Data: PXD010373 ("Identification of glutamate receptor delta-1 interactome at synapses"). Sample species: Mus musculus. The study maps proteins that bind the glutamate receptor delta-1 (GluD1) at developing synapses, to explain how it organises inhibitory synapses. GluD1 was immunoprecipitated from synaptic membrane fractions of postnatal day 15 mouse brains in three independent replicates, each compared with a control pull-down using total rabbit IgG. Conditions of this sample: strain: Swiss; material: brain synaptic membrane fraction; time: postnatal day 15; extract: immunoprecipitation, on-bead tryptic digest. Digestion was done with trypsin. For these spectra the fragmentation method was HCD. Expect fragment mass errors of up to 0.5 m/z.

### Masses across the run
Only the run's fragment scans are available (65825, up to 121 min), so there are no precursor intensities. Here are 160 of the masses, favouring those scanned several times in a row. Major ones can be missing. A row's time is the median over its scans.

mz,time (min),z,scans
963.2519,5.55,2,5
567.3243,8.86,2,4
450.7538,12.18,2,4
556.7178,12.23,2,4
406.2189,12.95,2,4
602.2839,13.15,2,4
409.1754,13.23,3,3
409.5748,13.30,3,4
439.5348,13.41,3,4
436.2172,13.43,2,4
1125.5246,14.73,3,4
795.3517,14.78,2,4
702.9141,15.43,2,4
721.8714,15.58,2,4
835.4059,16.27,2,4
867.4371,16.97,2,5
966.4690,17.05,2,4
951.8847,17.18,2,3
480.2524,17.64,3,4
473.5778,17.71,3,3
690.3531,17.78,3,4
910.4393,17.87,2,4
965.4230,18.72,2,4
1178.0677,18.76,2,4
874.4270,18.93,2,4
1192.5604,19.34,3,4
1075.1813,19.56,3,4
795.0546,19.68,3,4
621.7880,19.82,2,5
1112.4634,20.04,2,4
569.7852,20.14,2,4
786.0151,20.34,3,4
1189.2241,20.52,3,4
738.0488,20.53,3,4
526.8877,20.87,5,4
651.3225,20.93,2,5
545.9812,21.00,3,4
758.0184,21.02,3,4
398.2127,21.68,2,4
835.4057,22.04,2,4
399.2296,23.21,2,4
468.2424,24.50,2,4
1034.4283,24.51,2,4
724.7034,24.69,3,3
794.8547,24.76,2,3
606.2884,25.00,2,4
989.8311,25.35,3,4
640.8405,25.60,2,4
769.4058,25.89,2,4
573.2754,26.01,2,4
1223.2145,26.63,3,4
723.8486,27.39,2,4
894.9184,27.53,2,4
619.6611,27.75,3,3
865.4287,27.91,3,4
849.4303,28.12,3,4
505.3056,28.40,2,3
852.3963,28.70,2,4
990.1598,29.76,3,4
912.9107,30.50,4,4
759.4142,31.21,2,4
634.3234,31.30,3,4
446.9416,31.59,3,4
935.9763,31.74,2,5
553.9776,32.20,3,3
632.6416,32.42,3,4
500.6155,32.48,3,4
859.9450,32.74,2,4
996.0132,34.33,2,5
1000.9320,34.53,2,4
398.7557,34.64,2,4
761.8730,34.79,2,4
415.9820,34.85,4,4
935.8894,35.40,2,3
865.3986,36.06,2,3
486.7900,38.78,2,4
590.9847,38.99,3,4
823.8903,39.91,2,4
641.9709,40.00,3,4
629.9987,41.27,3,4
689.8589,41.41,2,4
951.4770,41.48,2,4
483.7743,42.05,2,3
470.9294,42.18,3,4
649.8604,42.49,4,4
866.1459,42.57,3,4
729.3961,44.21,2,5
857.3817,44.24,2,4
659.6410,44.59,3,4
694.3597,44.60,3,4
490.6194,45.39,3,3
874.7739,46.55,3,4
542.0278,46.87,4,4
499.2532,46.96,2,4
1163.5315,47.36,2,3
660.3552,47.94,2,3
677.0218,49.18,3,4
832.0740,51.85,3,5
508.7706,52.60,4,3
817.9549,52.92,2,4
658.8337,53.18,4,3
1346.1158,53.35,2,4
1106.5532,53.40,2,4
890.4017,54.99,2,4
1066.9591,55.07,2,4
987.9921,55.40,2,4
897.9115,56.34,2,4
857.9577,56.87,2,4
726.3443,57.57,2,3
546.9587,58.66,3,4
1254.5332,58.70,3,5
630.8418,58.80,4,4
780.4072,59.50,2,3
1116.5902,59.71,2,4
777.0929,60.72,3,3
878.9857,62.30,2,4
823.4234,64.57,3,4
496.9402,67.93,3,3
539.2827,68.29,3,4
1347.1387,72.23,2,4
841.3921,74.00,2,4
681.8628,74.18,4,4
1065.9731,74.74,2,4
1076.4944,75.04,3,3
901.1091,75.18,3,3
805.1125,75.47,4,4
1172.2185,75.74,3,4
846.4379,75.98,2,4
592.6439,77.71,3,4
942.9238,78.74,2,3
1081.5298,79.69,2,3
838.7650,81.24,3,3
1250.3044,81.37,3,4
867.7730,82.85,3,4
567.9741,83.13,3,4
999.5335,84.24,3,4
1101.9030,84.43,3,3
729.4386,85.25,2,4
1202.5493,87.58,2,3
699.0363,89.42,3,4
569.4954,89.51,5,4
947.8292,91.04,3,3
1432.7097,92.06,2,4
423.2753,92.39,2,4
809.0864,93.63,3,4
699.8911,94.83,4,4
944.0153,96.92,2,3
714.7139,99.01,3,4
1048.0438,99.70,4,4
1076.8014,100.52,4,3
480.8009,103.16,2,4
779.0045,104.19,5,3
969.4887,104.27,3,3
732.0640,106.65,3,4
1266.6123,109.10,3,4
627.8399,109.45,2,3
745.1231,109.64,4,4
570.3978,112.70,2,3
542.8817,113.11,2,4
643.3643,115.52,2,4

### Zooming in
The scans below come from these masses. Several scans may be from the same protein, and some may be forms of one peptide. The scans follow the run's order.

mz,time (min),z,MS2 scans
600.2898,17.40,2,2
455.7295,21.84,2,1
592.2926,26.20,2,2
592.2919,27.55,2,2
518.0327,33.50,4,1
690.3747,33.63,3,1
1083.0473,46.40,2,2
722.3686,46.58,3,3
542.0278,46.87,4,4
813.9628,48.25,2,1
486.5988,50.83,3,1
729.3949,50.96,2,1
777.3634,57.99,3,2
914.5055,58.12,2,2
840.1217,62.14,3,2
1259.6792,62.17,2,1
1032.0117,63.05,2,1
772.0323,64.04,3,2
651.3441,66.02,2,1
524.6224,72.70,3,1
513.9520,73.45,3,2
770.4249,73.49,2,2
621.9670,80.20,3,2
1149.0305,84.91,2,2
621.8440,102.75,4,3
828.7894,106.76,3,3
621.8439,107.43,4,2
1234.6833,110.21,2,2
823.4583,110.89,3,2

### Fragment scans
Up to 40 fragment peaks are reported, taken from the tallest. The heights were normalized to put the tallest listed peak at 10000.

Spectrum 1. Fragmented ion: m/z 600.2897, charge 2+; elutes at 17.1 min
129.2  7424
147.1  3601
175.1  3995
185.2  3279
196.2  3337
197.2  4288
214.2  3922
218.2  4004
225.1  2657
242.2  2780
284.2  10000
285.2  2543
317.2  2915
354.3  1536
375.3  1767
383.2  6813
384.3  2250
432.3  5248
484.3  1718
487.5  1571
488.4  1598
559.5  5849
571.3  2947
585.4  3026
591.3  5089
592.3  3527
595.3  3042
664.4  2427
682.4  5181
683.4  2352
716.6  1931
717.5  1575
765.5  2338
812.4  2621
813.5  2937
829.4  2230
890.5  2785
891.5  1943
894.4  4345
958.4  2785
ID: QLEM[Oxidation]SYGTVR, probability 0.99
From: Glutamate receptor ionotropic, delta-1 (Grid1, Q61627)
Peak assignments: 175.1 [y1], 214.2 [a2], 225.1 [b2-NH3], 242.2 [b2], 354.3 [b3-NH3], 375.3 [y3], 432.3 [y4], 591.3 [p-H2O^2], 595.3 [y5], 664.4 [y6-H2O], 682.4 [y6], 683.4 [y6 M+1], 812.4 [y7-NH3], 829.4 [y7], 958.4 [y8]

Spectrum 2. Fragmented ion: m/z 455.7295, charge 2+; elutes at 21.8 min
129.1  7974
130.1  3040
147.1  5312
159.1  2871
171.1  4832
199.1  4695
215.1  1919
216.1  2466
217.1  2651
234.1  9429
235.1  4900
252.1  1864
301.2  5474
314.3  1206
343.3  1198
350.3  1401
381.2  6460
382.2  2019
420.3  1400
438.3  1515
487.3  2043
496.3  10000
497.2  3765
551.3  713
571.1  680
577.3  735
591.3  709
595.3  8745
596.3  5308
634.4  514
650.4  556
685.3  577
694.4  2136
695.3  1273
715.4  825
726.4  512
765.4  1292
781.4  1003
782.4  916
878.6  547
ID: ESVVDFSK, probability 0.99
From: Glutamate receptor ionotropic, delta-1 (Grid1, Q61627)
Peak assignments: 129.1 [y1-H2O], 147.1 [y1], 199.1 [b2-H2O], 216.1 [y2-H2O], 217.1 [b2 or y2-NH3], 234.1 [y2], 381.2 [y3], 382.2 [y3 M+1], 496.3 [y4], 497.2 [y4 M+1], 577.3 [y5-H2O], 595.3 [y5], 694.4 [y6], 695.3 [y6 M+1], 781.4 [y7]

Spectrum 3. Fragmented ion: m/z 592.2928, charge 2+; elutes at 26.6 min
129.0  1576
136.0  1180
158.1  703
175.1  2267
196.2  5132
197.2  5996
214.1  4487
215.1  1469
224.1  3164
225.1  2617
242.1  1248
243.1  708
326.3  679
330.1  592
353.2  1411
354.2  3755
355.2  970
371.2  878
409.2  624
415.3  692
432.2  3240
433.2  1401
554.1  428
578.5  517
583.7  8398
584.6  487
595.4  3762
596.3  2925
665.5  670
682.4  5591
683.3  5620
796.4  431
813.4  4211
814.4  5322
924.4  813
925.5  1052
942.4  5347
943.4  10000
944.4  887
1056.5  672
Against scan 1, this peptide measures about 15.99 Da lighter. Shared peaks include that scan's b2, y1, y4, y5 and y6. Moved by the same mass: that scan's y7 to 813.4, y8 to 942.4.
ID: QLEMSYGTVR, probability 0.99
From: Glutamate receptor ionotropic, delta-1 (Grid1, Q61627)
Peak assignments: 136.0 [immonium Y], 158.1 [y1-NH3], 175.1 [y1], 214.1 [a2], 224.1 [b2-H2O], 242.1 [b2], 353.2 [b3-H2O], 354.2 [b3-NH3], 355.2 [b3-NH3 M+1], 371.2 [b3], 415.3 [y4-NH3], 432.2 [y4], 583.7 [p-H2O^2], 595.4 [y5], 682.4 [y6], 796.4 [y7-NH3], 813.4 [y7], 924.4 [y8-H2O], 942.4 [y8]

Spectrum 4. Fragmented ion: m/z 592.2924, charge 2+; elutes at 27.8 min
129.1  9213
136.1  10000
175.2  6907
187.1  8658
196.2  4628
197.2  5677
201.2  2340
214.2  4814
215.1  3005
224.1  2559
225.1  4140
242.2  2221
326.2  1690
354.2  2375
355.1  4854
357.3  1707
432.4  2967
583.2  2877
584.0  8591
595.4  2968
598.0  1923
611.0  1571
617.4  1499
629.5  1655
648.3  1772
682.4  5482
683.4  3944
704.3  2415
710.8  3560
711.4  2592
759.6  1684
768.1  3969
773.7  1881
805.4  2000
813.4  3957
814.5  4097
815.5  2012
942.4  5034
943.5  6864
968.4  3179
The same precursor as scan 3. Recurring here: that scan's b2, y1, y4, y5, y6, y7 and y8.
ID: QLEMSYGTVR, probability 0.99
From: Glutamate receptor ionotropic, delta-1 (Grid1, Q61627)
Peak assignments: 136.1 [immonium Y], 175.2 [y1], 214.2 [a2], 224.1 [b2-H2O], 225.1 [b2-NH3], 242.2 [b2], 354.2 [b3-NH3], 357.3 [y3-H2O], 432.4 [y4], 583.2 [p-H2O^2], 595.4 [y5], 682.4 [y6], 813.4 [y7], 942.4 [y8]

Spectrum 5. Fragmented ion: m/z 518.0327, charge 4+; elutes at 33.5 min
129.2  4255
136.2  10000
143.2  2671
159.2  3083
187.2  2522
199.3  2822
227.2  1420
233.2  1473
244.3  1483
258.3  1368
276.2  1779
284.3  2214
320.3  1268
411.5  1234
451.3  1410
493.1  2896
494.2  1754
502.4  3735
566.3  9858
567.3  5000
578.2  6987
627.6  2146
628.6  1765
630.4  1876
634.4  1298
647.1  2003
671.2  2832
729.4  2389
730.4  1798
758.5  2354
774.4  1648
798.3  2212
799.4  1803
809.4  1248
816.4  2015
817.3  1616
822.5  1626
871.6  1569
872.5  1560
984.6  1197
ID: RYMDYSVGILIKKPEEK, probability 0.99
From: Glutamate receptor ionotropic, delta-1 (Grid1, Q61627)
Peak assignments: 129.2 [a1 or y1-H2O], 136.2 [immonium Y], 258.3 [y2-H2O], 276.2 [y2], 320.3 [b2], 451.3 [b3], 493.1 [y8^2], 502.4 [y4 or y13^3], 566.3 [b4], 578.2 [y10^2], 627.6 [y11^2], 630.4 [y5], 671.2 [y12^2], 729.4 [b5], 758.5 [y6], 798.3 [b6-H2O], 816.4 [b6], 871.6 [y7], 984.6 [y8]

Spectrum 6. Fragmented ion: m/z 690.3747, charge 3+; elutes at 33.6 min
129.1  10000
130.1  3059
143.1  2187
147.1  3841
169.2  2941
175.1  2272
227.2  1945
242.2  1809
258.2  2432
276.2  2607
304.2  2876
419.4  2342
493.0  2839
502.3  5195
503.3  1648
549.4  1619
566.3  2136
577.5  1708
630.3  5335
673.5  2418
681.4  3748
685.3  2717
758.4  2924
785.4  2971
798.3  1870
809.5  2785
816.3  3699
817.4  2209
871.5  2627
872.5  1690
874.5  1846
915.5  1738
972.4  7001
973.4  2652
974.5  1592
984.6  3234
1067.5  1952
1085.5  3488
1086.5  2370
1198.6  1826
The same neutral mass as scan 5, at another charge and at about the same time. Shared peaks include scan 5's b4, b6, y2, y5, y6, y7, y8 and y8^2.
ID: RYMDYSVGILIKKPEEK, probability 0.99
From: Glutamate receptor ionotropic, delta-1 (Grid1, Q61627)
Peak assignments: 129.1 [a1 or y1-H2O], 147.1 [y1], 258.2 [y2-H2O], 276.2 [y2], 493.0 [y8^2], 502.3 [y4], 503.3 [y4 M+1], 549.4 [y9^2], 566.3 [b4], 630.3 [y5], 758.4 [y6], 798.3 [b6-H2O], 816.3 [b6], 817.4 [b6 M+1], 871.5 [y7], 872.5 [y7 M+1], 915.5 [b7], 972.4 [b8], 973.4 [b8 M+1], 984.6 [y8], 1067.5 [b9-H2O], 1085.5 [b9], 1086.5 [b9 M+1], 1198.6 [b10]

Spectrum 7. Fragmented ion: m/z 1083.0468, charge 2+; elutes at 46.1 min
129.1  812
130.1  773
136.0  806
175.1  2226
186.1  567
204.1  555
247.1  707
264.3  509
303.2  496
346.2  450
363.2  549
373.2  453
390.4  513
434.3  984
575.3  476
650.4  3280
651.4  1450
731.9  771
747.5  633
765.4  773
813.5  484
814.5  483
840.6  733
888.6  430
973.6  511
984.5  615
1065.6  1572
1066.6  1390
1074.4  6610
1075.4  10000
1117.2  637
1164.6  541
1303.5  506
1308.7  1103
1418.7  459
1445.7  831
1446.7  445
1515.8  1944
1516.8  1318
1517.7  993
ID: GYGIALQHGSPYRDLFSQR, probability 0.99
From: Glutamate receptor ionotropic, delta-1 (Grid1, Q61627)
Peak assignments: 136.0 [immonium Y], 175.1 [y1], 204.1 [b2-NH3], 303.2 [y2], 363.2 [a4], 390.4 [y3], 434.3 [a5], 575.3 [b6], 650.4 [y5], 651.4 [y5 M+1], 731.9 [y12^2], 747.5 [y6-H2O], 765.4 [y6], 840.6 [b8], 984.5 [b10], 1074.4 [p-H2O^2], 1164.6 [y9-NH3], 1308.7 [y11-NH3], 1445.7 [y12-NH3], 1446.7 [y12-NH3 M+1], 1515.8 [b14], 1516.8 [b14 M+1]

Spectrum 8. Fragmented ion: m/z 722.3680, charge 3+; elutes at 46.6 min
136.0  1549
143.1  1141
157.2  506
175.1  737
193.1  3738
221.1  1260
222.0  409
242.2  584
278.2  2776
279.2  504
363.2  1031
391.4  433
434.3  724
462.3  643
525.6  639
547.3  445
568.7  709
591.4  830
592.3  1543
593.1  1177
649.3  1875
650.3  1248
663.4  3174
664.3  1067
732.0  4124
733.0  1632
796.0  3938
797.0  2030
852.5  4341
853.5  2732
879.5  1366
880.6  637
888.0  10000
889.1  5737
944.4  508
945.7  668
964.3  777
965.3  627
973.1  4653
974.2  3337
ID: GYGIALQHGSPYRDLFSQR, probability 0.99
From: Glutamate receptor ionotropic, delta-1 (Grid1, Q61627)
Peak assignments: 136.0 [immonium Y], 157.2 [y1-H2O], 175.1 [y1], 193.1 [a2], 221.1 [b2], 278.2 [b3], 363.2 [a4], 391.4 [b4], 462.3 [b5], 547.3 [a6], 568.7 [y14^3], 591.4 [y9^2], 592.3 [y15^3], 649.3 [y17^3], 663.4 [y11^2], 732.0 [y12^2], 796.0 [y13^2], 852.5 [y14^2], 888.0 [y15^2], 944.4 [y16^2], 973.1 [y17^2]

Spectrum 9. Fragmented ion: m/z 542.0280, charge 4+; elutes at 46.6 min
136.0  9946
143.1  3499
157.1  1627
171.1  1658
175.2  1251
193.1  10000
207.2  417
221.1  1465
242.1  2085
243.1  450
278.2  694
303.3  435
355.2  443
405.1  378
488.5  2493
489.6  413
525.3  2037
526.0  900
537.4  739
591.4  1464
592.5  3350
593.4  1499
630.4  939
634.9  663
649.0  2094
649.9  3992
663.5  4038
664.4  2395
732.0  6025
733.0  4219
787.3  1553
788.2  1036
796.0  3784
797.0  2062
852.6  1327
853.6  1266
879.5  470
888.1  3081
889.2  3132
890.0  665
The same neutral mass as scan 8, in a different charge state and at about the same time. Recurring here: scan 8's y1, y9^2, y11^2, y12^2, y13^2, y14^2, y15^2 and y15^3.
ID: GYGIALQHGSPYRDLFSQR, probability 0.99
From: Glutamate receptor ionotropic, delta-1 (Grid1, Q61627)
Peak assignments: 136.0 [immonium Y], 157.1 [y1-H2O], 175.2 [y1], 193.1 [a2], 221.1 [b2], 278.2 [b3], 303.3 [y2], 488.5 [y12^3], 537.4 [y4], 591.4 [y9^2], 592.5 [y15^3], 630.4 [y16^3], 634.9 [y10^2], 663.5 [y11^2], 732.0 [y12^2], 796.0 [y13^2], 852.6 [y14^2], 888.1 [y15^2]

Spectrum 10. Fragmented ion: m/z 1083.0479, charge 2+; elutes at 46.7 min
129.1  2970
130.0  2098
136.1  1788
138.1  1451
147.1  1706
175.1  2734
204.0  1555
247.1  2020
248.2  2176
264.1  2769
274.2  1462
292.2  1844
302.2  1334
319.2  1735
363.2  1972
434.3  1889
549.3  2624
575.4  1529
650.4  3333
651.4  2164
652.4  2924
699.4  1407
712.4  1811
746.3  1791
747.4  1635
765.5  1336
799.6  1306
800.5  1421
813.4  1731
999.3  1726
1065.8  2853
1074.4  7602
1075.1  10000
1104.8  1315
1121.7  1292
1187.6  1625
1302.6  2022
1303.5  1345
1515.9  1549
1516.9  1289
Same precursor as scan 7. The peaks in common include scan 7's b6, b14, y1, y5 and y6.
ID: GYGIALQHGSPYRDLFSQR, probability 0.60 / something else, probability 0.40
From: Glutamate receptor ionotropic, delta-1 (Grid1, Q61627), if the peptide is right
Peak assignments: 136.1 [immonium Y], 175.1 [y1], 363.2 [a4], 434.3 [a5], 575.4 [b6], 650.4 [y5], 765.5 [y6], 1074.4 [p-H2O^2], 1515.9 [b14], 1516.9 [b14 M+1]

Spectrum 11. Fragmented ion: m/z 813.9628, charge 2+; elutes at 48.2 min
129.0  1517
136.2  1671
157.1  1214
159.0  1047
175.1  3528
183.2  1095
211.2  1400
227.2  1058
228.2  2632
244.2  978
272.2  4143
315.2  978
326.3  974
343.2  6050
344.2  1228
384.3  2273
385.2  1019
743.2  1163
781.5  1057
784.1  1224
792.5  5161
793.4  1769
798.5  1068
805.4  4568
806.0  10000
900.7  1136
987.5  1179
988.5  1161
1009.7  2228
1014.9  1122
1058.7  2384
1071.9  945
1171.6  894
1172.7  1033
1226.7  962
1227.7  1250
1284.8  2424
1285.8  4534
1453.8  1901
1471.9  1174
ID: RADLAISAITITPER, probability 0.99
From: Glutamate receptor ionotropic, delta-1 (Grid1, Q61627)
Peak assignments: 129.0 [a1], 157.1 [y1-H2O], 175.1 [y1], 211.2 [b2-NH3], 228.2 [b2], 315.2 [a3], 326.3 [b3-NH3], 343.2 [b3], 384.3 [y3-NH3], 798.5 [b8], 805.4 [p-H2O^2], 900.7 [y8], 987.5 [y9], 1171.6 [y11], 1226.7 [b12], 1284.8 [y12], 1453.8 [y14-NH3]

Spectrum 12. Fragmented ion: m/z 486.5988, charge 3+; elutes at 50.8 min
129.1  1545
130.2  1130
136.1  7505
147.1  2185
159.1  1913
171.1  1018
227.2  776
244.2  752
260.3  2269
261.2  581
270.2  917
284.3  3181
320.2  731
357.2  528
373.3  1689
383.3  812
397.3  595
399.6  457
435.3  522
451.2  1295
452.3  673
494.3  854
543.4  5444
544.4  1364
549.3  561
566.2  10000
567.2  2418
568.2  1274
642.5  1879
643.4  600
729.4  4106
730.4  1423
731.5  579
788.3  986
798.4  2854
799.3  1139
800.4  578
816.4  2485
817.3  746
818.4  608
Compared with scan 5, the neutral mass is about 611.33 Da lighter. Recurring here: scan 5's b2, b3, b4 and b6. Moved by the same mass: scan 5's y6 to 147.1 (y1 here), y7 to 260.3 (y2 here), y8 to 373.3 (y3 here).
ID: RYMDYSVGILIK, probability 0.99
From: Glutamate receptor ionotropic, delta-1 (Grid1, Q61627)
Peak assignments: 129.1 [a1 or y1-H2O], 136.1 [immonium Y], 147.1 [y1], 260.3 [y2], 320.2 [b2], 373.3 [y3], 399.6 [b6-H2O^2], 451.2 [b3], 543.4 [y5], 544.4 [y5 M+1], 549.3 [b4-NH3], 566.2 [b4], 567.2 [b4 M+1], 642.5 [y6], 643.4 [y6 M+1], 729.4 [b5 or y7], 798.4 [b6-H2O], 799.3 [b6-H2O M+1], 816.4 [b6], 817.3 [b6 M+1]

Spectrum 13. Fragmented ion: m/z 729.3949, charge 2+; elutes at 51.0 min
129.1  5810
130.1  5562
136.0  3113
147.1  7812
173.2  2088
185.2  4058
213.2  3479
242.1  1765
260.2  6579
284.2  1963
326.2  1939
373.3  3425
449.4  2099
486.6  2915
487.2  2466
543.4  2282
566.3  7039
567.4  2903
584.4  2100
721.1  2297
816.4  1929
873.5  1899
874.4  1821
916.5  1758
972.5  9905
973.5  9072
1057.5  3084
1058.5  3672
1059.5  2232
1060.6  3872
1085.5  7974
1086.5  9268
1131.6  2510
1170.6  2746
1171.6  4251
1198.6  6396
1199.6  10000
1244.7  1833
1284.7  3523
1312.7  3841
Same neutral mass as scan 12, in a different charge state and at about the same time. Shared peaks include that scan's b4, b6, y1, y2, y3 and y5.
ID: RYMDYSVGILIK, probability 0.99
From: Glutamate receptor ionotropic, delta-1 (Grid1, Q61627)
Peak assignments: 129.1 [a1 or y1-H2O], 136.0 [immonium Y], 147.1 [y1], 242.1 [y2-H2O], 260.2 [y2], 373.3 [y3], 543.4 [y5], 566.3 [b4], 567.4 [b4 M+1], 816.4 [b6], 972.5 [b8], 1085.5 [b9], 1170.6 [a10], 1198.6 [b10], 1284.7 [y11-NH3]

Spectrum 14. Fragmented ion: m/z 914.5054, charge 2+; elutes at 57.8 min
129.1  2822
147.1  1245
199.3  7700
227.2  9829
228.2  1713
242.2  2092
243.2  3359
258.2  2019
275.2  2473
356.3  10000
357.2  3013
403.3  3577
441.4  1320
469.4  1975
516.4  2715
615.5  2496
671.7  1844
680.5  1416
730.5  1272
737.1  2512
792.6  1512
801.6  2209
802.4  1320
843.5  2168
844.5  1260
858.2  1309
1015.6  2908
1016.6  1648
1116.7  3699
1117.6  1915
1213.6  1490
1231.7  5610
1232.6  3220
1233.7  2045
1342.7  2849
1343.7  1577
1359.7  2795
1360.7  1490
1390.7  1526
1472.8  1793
ID: ILELQDTGDLDVLKQK, probability 0.99
From: Glutamate receptor ionotropic, delta-1 (Grid1, Q61627)
Peak assignments: 129.1 [y1-H2O], 147.1 [y1], 199.3 [a2], 227.2 [b2], 258.2 [y2-NH3], 275.2 [y2], 356.3 [b3], 357.2 [b3 M+1], 403.3 [y3], 441.4 [a4], 469.4 [b4], 516.4 [y4], 615.5 [y5], 680.5 [y12^2], 730.5 [y6], 737.1 [y13^2], 792.6 [y14-H2O^2], 801.6 [y14^2], 843.5 [y7], 844.5 [y7 M+1], 858.2 [y15^2], 1015.6 [y9], 1016.6 [y9 M+1], 1116.7 [y10], 1117.6 [y10 M+1], 1213.6 [b11], 1231.7 [y11], 1232.6 [y11 M+1], 1342.7 [y12-NH3], 1343.7 [y12-NH3 M+1], 1359.7 [y12], 1360.7 [y12 M+1], 1472.8 [y13]

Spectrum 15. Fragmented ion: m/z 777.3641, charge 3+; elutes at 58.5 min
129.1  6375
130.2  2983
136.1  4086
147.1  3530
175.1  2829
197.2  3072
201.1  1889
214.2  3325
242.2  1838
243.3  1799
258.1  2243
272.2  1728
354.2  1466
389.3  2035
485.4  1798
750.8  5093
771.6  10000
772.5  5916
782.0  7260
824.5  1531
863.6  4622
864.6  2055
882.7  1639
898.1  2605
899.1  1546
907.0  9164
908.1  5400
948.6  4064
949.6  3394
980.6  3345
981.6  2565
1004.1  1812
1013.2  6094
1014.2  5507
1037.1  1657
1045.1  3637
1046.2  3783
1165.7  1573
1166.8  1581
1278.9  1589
ID: QLEM[Oxidation]SYGTVRDSAVYEYFR, probability 0.90
From: Glutamate receptor ionotropic, delta-1 (Grid1, Q61627)
Peak assignments: 136.1 [immonium Y], 175.1 [y1], 214.2 [a2], 242.2 [b2], 354.2 [b3-NH3], 389.3 [y5^2], 485.4 [y3], 771.6 [p-H2O^3], 782.0 [y13^2], 863.6 [y14^2], 898.1 [y15-H2O^2], 907.0 [y15^2], 980.6 [y16^2], 1045.1 [y17^2]

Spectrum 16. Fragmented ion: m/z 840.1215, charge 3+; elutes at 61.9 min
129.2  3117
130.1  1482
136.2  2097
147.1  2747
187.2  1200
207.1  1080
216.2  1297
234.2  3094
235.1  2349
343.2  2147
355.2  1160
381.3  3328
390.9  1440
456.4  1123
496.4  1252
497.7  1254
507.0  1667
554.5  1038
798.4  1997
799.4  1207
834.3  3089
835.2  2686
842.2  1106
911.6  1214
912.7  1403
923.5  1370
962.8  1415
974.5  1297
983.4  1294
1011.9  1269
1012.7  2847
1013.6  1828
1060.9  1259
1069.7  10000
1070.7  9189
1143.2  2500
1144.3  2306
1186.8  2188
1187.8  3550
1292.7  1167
Compared with scan 2, the neutral mass is about 1607.90 Da heavier. Shared peaks include that scan's y1, y2 and y3.
ID: RADLAISAITITPERESVVDFSK, probability 0.99
From: Glutamate receptor ionotropic, delta-1 (Grid1, Q61627)
Peak assignments: 129.2 [a1 or y1-H2O], 147.1 [y1], 216.2 [y2-H2O], 234.2 [y2], 343.2 [b3], 381.3 [y3], 456.4 [b9^2 or b4], 507.0 [b10^2], 554.5 [b11-H2O^2], 798.4 [b8], 799.4 [b8 M+1], 834.3 [p-H2O^3], 911.6 [b9], 962.8 [b18^2], 1011.9 [b19^2], 1012.7 [b10], 1013.6 [b10 M+1], 1069.7 [b20^2], 1143.2 [b21^2], 1186.8 [b22^2], 1292.7 [y11]

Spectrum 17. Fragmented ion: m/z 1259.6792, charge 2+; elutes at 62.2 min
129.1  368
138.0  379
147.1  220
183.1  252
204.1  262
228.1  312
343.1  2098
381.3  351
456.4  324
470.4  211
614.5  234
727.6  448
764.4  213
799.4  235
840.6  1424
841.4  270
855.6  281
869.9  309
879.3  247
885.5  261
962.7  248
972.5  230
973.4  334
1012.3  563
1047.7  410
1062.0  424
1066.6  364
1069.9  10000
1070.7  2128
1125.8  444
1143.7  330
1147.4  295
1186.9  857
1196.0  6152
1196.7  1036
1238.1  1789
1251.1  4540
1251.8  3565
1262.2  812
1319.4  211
Same neutral mass as scan 16, at another charge and at about the same time. Shared peaks include that scan's b3, b20^2, b22^2, y1 and y3.
ID: RADLAISAITITPERESVVDFSK, probability 0.98
From: Glutamate receptor ionotropic, delta-1 (Grid1, Q61627)
Peak assignments: 147.1 [y1], 228.1 [b2], 343.1 [b3], 381.3 [y3], 456.4 [b4], 727.6 [b7], 764.4 [y7-NH3], 1066.6 [y9], 1069.9 [b20^2], 1125.8 [b11], 1186.9 [b22^2], 1196.0 [y10], 1251.1 [p-H2O^2]

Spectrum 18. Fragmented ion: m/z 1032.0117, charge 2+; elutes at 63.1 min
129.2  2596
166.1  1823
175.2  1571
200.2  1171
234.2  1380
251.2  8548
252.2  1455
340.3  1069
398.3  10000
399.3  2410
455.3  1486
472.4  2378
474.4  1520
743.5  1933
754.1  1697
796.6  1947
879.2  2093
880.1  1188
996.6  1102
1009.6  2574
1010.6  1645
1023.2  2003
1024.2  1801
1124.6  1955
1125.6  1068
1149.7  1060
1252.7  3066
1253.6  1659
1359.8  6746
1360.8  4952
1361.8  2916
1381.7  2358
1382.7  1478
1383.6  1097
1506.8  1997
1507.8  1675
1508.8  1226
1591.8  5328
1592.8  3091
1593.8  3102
ID: AKGTNPLEQDSTFAELWR, probability 0.99
From: Glutamate receptor ionotropic, delta-1 (Grid1, Q61627)
Peak assignments: 175.2 [y1], 200.2 [b2], 340.3 [b4-H2O], 455.3 [b5-NH3], 472.4 [b5], 474.4 [y3], 796.6 [y13^2], 996.6 [y17^2], 1009.6 [y8], 1010.6 [y8 M+1], 1023.2 [p-H2O^2], 1124.6 [y9], 1125.6 [y9 M+1], 1252.7 [y10], 1253.6 [y10 M+1], 1381.7 [y11], 1382.7 [y11 M+1], 1591.8 [y13], 1592.8 [y13 M+1]

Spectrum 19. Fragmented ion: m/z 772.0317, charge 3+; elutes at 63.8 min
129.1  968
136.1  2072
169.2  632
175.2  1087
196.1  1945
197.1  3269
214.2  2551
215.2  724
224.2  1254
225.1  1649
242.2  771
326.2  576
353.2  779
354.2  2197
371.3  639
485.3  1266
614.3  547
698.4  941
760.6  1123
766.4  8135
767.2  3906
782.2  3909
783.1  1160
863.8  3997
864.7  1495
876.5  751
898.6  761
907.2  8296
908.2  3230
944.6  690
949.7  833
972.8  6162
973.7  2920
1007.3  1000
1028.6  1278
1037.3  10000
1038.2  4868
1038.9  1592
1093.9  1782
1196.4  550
Relative to scan 15, this peptide measures about 16.00 Da lighter. The peaks in common include scan 15's b2, y1, y3, y13^2, y14^2 and y15^2. Moved by the same mass, divided by the ion's charge: that scan's y16^2 to 972.8, y17^2 to 1037.3.
ID: QLEMSYGTVRDSAVYEYFR, probability 0.99
From: Glutamate receptor ionotropic, delta-1 (Grid1, Q61627)
Peak assignments: 136.1 [immonium Y], 175.2 [y1], 214.2 [a2], 224.2 [b2-H2O], 225.1 [b2-NH3], 242.2 [b2], 353.2 [b3-H2O], 354.2 [b3-NH3], 371.3 [b3], 485.3 [y3], 614.3 [y4], 760.6 [b14-H2O^2], 766.4 [p-H2O^3], 782.2 [y13^2], 863.8 [y14^2], 876.5 [y6], 907.2 [y15^2], 972.8 [y16^2], 1037.3 [y17^2], 1093.9 [y18^2]

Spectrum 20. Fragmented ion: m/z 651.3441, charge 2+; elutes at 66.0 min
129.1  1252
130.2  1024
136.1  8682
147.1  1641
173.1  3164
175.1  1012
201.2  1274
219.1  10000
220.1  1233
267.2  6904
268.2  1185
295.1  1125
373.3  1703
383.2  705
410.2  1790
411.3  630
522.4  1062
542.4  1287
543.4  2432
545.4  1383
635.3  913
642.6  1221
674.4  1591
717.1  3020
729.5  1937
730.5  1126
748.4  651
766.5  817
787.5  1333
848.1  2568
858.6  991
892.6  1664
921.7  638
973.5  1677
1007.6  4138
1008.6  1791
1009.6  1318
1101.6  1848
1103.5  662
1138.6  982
Against scan 12, this peptide measures about 156.10 Da lighter. Recurring here: scan 12's y1, y3 and y5. Moved by the same mass: scan 12's b3 to 295.1 (b2 here), b4 to 410.2 (b3 here).
ID: YMDYSVGILIK, probability 0.99
From: Glutamate receptor ionotropic, delta-1 (Grid1, Q61627)
Peak assignments: 129.1 [y1-H2O], 147.1 [y1], 267.2 [a2], 295.1 [b2], 373.3 [y3], 410.2 [b3], 411.3 [b3 M+1], 543.4 [y5], 729.5 [y7], 730.5 [y7 M+1], 892.6 [y8], 1007.6 [y9], 1008.6 [y9 M+1], 1138.6 [y10]

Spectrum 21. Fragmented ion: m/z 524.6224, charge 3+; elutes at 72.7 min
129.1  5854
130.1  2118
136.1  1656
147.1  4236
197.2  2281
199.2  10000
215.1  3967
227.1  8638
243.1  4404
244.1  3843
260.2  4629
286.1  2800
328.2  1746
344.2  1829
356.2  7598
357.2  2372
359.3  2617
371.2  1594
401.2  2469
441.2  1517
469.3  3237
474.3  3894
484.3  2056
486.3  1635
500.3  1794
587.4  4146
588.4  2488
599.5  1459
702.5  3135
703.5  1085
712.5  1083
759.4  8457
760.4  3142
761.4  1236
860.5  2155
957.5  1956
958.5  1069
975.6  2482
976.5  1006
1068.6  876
Compared with scan 14, this peptide measures about 256.15 Da lighter. Shared peaks include scan 14's b2, b3, b4 and y1. Moved by the same mass: scan 14's y4 to 260.2 (y2 here), y5 to 359.3 (y3 here), y6 to 474.3 (y4 here), y7 to 587.4 (y5 here), y9 to 759.4 (y7 here).
ID: ILELQDTGDLDVLK, probability 0.99
From: Glutamate receptor ionotropic, delta-1 (Grid1, Q61627)
Peak assignments: 129.1 [y1-H2O], 147.1 [y1], 199.2 [a2], 227.1 [b2], 243.1 [y2-NH3], 260.2 [y2], 328.2 [a3], 356.2 [b3], 357.2 [b3 M+1], 359.3 [y3], 371.2 [y7-H2O^2], 469.3 [b4], 474.3 [y4], 484.3 [b9-H2O^2], 587.4 [y5], 702.5 [y6], 703.5 [y6 M+1], 712.5 [b6], 759.4 [y7], 760.4 [y7 M+1], 860.5 [y8], 957.5 [y9-H2O or a9], 975.6 [y9], 976.5 [y9 M+1]

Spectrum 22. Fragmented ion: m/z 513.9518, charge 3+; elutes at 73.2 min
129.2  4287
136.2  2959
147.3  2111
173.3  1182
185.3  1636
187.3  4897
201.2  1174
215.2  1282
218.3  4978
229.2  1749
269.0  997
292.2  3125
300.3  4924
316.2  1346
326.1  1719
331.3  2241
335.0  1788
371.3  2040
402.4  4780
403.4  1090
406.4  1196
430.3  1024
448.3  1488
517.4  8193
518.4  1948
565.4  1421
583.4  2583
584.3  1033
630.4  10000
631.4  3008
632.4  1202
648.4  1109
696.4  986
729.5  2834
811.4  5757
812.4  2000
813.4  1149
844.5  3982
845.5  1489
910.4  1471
ID: YKGFSIDVLDALAK, probability 0.99
From: Glutamate receptor ionotropic, delta-1 (Grid1, Q61627)
Peak assignments: 129.2 [y1-H2O], 136.2 [immonium Y], 147.3 [y1], 201.2 [y2-NH3], 218.3 [y2], 292.2 [b2 or b5^2], 331.3 [y3], 402.4 [y4], 403.4 [y4 M+1], 406.4 [b7^2], 517.4 [y5], 518.4 [y5 M+1], 565.4 [b5-H2O], 583.4 [b5], 584.3 [b5 M+1], 630.4 [y6], 631.4 [y6 M+1], 696.4 [b6], 729.5 [y7], 811.4 [b7], 812.4 [b7 M+1], 844.5 [y8], 845.5 [y8 M+1], 910.4 [b8]

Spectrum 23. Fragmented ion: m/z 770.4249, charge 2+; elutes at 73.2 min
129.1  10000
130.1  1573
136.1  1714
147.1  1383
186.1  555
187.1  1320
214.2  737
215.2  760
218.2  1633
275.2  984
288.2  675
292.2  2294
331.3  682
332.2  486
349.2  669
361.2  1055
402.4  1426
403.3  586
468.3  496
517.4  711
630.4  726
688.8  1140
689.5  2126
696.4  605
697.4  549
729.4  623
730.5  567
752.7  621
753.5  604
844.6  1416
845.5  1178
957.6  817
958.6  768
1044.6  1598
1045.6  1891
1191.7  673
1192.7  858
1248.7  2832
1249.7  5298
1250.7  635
The same neutral mass as scan 22, at another charge and at about the same time. Shared peaks include that scan's b6, y1, y2, y4, y5, y6, y7 and y8.
ID: YKGFSIDVLDALAK, probability 0.99
From: Glutamate receptor ionotropic, delta-1 (Grid1, Q61627)
Peak assignments: 129.1 [y1-H2O], 147.1 [y1], 218.2 [y2], 275.2 [b2-NH3], 292.2 [b2], 349.2 [b3], 402.4 [y4], 468.3 [a4], 517.4 [y5], 630.4 [y6], 696.4 [b6], 729.4 [y7], 844.6 [y8], 957.6 [y9], 1044.6 [y10], 1192.7 [b11-NH3], 1248.7 [y12]

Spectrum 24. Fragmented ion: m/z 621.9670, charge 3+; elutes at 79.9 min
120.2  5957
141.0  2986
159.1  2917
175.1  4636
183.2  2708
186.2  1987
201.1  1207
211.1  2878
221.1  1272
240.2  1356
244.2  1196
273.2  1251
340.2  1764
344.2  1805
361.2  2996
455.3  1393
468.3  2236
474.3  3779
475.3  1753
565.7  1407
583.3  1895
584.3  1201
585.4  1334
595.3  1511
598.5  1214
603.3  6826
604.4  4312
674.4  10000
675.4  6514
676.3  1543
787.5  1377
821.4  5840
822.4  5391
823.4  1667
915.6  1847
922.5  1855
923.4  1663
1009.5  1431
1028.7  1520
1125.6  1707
Compared with scan 18, the neutral mass is about 199.13 Da lighter. Shared peaks include that scan's y1, y3 and y8. Moved by the same mass: scan 18's b5 to 273.2 (b3 here).
ID: GTNPLEQDSTFAELWR, probability 0.99
From: Glutamate receptor ionotropic, delta-1 (Grid1, Q61627)
Peak assignments: 120.2 [immonium F], 141.0 [b2-H2O], 175.1 [y1], 273.2 [b3], 344.2 [y2-NH3], 361.2 [y2], 474.3 [y3], 585.4 [y4-H2O], 595.3 [b6-NH3], 603.3 [y4], 674.4 [y5], 787.5 [y13-H2O^2], 821.4 [y6], 922.5 [y7], 1009.5 [y8]

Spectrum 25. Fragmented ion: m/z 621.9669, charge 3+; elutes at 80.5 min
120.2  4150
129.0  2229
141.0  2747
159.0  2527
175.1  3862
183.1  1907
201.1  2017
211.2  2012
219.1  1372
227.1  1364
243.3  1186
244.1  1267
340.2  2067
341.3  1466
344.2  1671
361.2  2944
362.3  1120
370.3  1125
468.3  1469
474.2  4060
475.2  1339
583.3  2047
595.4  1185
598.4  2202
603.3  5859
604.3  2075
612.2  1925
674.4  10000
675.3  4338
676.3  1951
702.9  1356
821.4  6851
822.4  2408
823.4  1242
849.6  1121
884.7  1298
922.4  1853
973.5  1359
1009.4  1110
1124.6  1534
The same precursor as scan 24. Shared peaks include that scan's y1, y2, y3, y4, y5, y6, y7 and y8.
ID: GTNPLEQDSTFAELWR, probability 0.99
From: Glutamate receptor ionotropic, delta-1 (Grid1, Q61627)
Peak assignments: 120.2 [immonium F], 141.0 [b2-H2O], 175.1 [y1], 344.2 [y2-NH3], 361.2 [y2], 370.3 [b4], 474.2 [y3], 475.2 [y3 M+1], 603.3 [y4], 604.3 [y4 M+1], 612.2 [b6], 674.4 [y5], 675.3 [y5 M+1], 821.4 [y6], 822.4 [y6 M+1], 922.4 [y7], 1009.4 [y8], 1124.6 [y9]

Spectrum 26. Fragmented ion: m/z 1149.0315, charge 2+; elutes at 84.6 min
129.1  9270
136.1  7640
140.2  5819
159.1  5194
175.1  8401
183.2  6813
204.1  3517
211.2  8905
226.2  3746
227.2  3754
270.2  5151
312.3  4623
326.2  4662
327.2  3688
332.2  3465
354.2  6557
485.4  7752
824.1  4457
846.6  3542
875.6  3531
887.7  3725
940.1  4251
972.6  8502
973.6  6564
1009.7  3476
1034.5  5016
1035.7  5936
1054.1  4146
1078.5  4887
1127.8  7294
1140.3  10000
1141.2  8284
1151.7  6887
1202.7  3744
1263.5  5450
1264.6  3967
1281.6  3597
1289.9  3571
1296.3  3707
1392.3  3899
Compared with scan 19, this peptide measures about 17.02 Da lighter. Recurring here: scan 19's y1, y3 and y16^2. Moved by the same mass: that scan's b3 to 354.2.
ID: [Gln->pyro-Glu]-QLEMSYGTVRDSAVYEYFR, probability 0.60 / something else, probability 0.40
From: Glutamate receptor ionotropic, delta-1 (Grid1, Q61627), if the peptide is right
Peak assignments: 136.1 [immonium Y], 175.1 [y1], 326.2 [a3], 354.2 [b3], 485.4 [y3], 972.6 [y16^2], 1034.5 [y8], 1140.3 [p-H2O^2], 1263.5 [b11], 1264.6 [b11 M+1]

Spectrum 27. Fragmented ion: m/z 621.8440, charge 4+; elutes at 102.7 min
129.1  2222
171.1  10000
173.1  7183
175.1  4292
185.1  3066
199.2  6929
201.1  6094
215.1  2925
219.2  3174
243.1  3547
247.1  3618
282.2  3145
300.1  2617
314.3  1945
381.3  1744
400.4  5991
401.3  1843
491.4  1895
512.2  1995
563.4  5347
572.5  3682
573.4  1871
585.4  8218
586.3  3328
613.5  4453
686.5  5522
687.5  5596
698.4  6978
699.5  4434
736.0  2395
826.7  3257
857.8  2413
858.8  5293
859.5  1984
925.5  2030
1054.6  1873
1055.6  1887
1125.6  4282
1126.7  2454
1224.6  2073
ID: VVTVLEEPFVM[Oxidation]VAENILGQPKR, probability 0.99
From: Glutamate receptor ionotropic, delta-1 (Grid1, Q61627)
Peak assignments: 171.1 [a2], 175.1 [y1], 199.2 [b2], 282.2 [b3-H2O], 300.1 [b3], 381.3 [b4-H2O], 400.4 [y3], 401.3 [y3 M+1], 512.2 [b5], 563.4 [y10^2], 572.5 [y15^3], 585.4 [y5], 586.3 [y5 M+1], 686.5 [y12^2], 698.4 [y6], 736.0 [y13^2], 857.8 [y15^2], 925.5 [y8], 1054.6 [y9], 1125.6 [y10], 1126.7 [y10 M+1], 1224.6 [y11]

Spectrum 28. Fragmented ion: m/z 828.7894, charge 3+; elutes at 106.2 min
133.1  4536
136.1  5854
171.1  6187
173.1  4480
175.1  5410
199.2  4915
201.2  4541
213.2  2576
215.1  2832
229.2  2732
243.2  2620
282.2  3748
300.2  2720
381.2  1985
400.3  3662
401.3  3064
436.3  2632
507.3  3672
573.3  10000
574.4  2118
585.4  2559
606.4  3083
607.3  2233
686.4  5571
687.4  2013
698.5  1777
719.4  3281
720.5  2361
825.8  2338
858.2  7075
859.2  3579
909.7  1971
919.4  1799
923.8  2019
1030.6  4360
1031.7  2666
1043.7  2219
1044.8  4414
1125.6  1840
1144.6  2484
Same neutral mass as scan 27, at another charge, but 3 min later. Shared peaks include scan 27's b3, y1, y3, y5, y6, y10, y12^2 and y15^2.
ID: VVTVLEEPFVM[Oxidation]VAENILGQPKR, probability 0.90
From: Glutamate receptor ionotropic, delta-1 (Grid1, Q61627)
Peak assignments: 171.1 [a2], 175.1 [y1], 199.2 [b2], 282.2 [b3-H2O], 300.2 [b3], 381.2 [b4-H2O], 400.3 [y3], 585.4 [y5], 686.4 [y12^2], 698.5 [y6], 858.2 [y15^2], 1043.7 [y18^2], 1125.6 [y10]

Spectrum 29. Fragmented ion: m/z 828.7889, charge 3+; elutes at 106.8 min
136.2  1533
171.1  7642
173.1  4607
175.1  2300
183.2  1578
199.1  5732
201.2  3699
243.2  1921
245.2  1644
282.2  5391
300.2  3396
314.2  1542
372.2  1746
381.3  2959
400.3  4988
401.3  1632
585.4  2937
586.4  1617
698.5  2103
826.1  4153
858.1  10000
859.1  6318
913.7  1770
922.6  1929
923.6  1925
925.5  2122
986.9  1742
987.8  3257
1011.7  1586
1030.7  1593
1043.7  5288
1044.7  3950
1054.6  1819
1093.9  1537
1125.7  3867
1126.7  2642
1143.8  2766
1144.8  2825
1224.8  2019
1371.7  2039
The same precursor as scan 28. Shared peaks include scan 28's b3, y1, y3, y5, y6, y10, y15^2 and y18^2.
ID: VVTVLEEPFVM[Oxidation]VAENILGQPKR, probability 0.99
From: Glutamate receptor ionotropic, delta-1 (Grid1, Q61627)
Peak assignments: 171.1 [a2], 175.1 [y1], 199.1 [b2], 282.2 [b3-H2O], 300.2 [b3], 381.3 [b4-H2O], 400.3 [y3], 401.3 [y3 M+1], 585.4 [y5], 698.5 [y6], 858.1 [y15^2], 913.7 [y16-H2O^2], 922.6 [y16^2], 925.5 [y8], 986.9 [y17^2], 1043.7 [y18^2], 1054.6 [y9], 1125.7 [y10], 1126.7 [y10 M+1], 1143.8 [y20^2], 1224.8 [y11], 1371.7 [y12]

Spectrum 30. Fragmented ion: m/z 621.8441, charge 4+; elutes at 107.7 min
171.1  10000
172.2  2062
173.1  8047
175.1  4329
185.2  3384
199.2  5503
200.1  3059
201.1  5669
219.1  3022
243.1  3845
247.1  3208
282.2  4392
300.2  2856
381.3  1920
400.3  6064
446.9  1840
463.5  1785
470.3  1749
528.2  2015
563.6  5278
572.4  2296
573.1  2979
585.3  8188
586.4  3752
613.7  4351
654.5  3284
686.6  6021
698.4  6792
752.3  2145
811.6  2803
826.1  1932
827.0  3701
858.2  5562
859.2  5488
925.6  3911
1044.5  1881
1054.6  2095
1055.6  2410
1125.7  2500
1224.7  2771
The same precursor as scan 27, but 5 min later. The peaks in common include that scan's y8, y9, y10, y10^2, y11, y12^2, y15^2 and y15^3.
ID: VVTVLEEPFVM[Oxidation]VAENILGQPKR, probability 0.99
From: Glutamate receptor ionotropic, delta-1 (Grid1, Q61627)
Peak assignments: 171.1 [a2], 175.1 [y1], 199.2 [b2], 282.2 [b3-H2O], 300.2 [b3], 381.3 [b4-H2O], 400.3 [y3], 463.5 [y8^2], 528.2 [y4], 563.6 [y10^2], 572.4 [y15^3], 585.3 [y5], 586.4 [y5 M+1], 686.6 [y12^2], 698.4 [y6], 752.3 [b7-H2O], 811.6 [y7], 858.2 [y15^2], 925.6 [y8], 1054.6 [y9], 1125.7 [y10], 1224.7 [y11]

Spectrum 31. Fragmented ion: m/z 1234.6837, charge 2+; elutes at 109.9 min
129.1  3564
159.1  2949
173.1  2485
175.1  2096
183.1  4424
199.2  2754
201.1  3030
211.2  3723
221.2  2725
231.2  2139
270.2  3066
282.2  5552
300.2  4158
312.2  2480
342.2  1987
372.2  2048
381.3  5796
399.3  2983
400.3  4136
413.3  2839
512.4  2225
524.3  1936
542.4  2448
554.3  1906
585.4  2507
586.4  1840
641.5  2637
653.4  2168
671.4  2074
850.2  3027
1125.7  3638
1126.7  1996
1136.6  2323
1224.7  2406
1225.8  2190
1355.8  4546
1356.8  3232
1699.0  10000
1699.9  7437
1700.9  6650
Compared with scan 29, the neutral mass is about 15.99 Da lighter. Shared peaks include that scan's b2, b3, y1, y3, y5, y10 and y11. Moved by the same mass, divided by the ion's charge: that scan's y12 to 1355.8, y15^2 to 850.2.
ID: VVTVLEEPFVMVAENILGQPKR, probability 0.99
From: Glutamate receptor ionotropic, delta-1 (Grid1, Q61627)
Peak assignments: 175.1 [y1], 199.2 [b2], 282.2 [b3-H2O], 300.2 [b3], 381.3 [b4-H2O], 399.3 [b4], 400.3 [y3], 512.4 [b5], 585.4 [y5], 641.5 [b6], 850.2 [y15^2], 1125.7 [y10], 1126.7 [y10 M+1], 1224.7 [y11], 1355.8 [y12], 1356.8 [y12 M+1], 1699.0 [y15], 1699.9 [y15 M+1]

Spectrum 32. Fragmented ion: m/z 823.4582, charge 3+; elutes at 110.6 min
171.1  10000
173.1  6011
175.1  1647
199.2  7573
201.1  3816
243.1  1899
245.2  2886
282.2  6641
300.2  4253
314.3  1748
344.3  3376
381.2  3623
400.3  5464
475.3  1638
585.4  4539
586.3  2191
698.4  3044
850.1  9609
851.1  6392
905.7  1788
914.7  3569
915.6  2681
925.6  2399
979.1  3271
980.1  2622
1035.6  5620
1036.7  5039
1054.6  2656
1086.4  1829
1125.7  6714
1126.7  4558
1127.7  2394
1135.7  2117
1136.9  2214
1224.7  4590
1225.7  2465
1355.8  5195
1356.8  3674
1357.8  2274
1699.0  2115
The same neutral mass as scan 31, in a different charge state. The peaks in common include scan 31's y1, y3, y5, y10, y11, y12, y15 and y15^2.
ID: VVTVLEEPFVMVAENILGQPKR, probability 0.99
From: Glutamate receptor ionotropic, delta-1 (Grid1, Q61627)
Peak assignments: 171.1 [a2], 175.1 [y1], 199.2 [b2], 282.2 [b3-H2O], 300.2 [b3], 381.2 [b4-H2O], 400.3 [y3], 585.4 [y5], 586.3 [y5 M+1], 698.4 [y6], 850.1 [y15^2], 905.7 [y16-H2O^2], 914.7 [y16^2], 925.6 [y8], 979.1 [y17^2], 1035.6 [y18^2], 1054.6 [y9], 1125.7 [y10], 1126.7 [y10 M+1], 1135.7 [y20^2], 1224.7 [y11], 1225.7 [y11 M+1], 1355.8 [y12], 1356.8 [y12 M+1], 1699.0 [y15]

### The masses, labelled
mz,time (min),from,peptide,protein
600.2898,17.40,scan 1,QLEM[Oxidation]SYGTVR,Grid1
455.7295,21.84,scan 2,ESVVDFSK,Grid1
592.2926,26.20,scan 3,QLEMSYGTVR,Grid1
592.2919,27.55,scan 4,QLEMSYGTVR,Grid1
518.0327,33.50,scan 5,RYMDYSVGILIKKPEEK,Grid1
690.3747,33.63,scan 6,RYMDYSVGILIKKPEEK,Grid1
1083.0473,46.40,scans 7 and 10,GYGIALQHGSPYRDLFSQR,Grid1
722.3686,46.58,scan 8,GYGIALQHGSPYRDLFSQR,Grid1
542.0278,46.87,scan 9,GYGIALQHGSPYRDLFSQR,Grid1
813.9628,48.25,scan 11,RADLAISAITITPER,Grid1
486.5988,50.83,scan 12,RYMDYSVGILIK,Grid1
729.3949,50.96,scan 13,RYMDYSVGILIK,Grid1
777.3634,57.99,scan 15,QLEM[Oxidation]SYGTVRDSAVYEYFR,Grid1
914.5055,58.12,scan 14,ILELQDTGDLDVLKQK,Grid1
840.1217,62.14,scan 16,RADLAISAITITPERESVVDFSK,Grid1
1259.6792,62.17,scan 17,RADLAISAITITPERESVVDFSK,Grid1
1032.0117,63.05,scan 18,AKGTNPLEQDSTFAELWR,Grid1
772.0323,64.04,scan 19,QLEMSYGTVRDSAVYEYFR,Grid1
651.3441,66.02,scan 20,YMDYSVGILIK,Grid1
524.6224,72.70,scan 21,ILELQDTGDLDVLK,Grid1
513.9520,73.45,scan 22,YKGFSIDVLDALAK,Grid1
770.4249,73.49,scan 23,YKGFSIDVLDALAK,Grid1
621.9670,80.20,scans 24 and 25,GTNPLEQDSTFAELWR,Grid1
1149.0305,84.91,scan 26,[Gln->pyro-Glu]-QLEMSYGTVRDSAVYEYFR (uncertain),"Grid1, if the peptide is right"
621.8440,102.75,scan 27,VVTVLEEPFVM[Oxidation]VAENILGQPKR,Grid1
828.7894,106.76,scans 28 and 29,VVTVLEEPFVM[Oxidation]VAENILGQPKR,Grid1
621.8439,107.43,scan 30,VVTVLEEPFVM[Oxidation]VAENILGQPKR,Grid1
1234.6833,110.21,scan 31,VVTVLEEPFVMVAENILGQPKR,Grid1
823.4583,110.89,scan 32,VVTVLEEPFVMVAENILGQPKR,Grid1

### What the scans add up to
- Scans 1, 2, 3, 4, 5, 6, 7, 8, 9, 11, 12, 13, 14, 15, 16, 17, 18, 19, 20, 21, 22, 23, 24, 25, 27, 28, 29, 30, 31 and 32: 15 peptides of Glutamate receptor ionotropic, delta-1 (Grid1, Q61627). These scans cover residues 441-476, 512-551, 674-710 and 769-803 of its 1009 residues. Scans 10 and 26 may belong here too.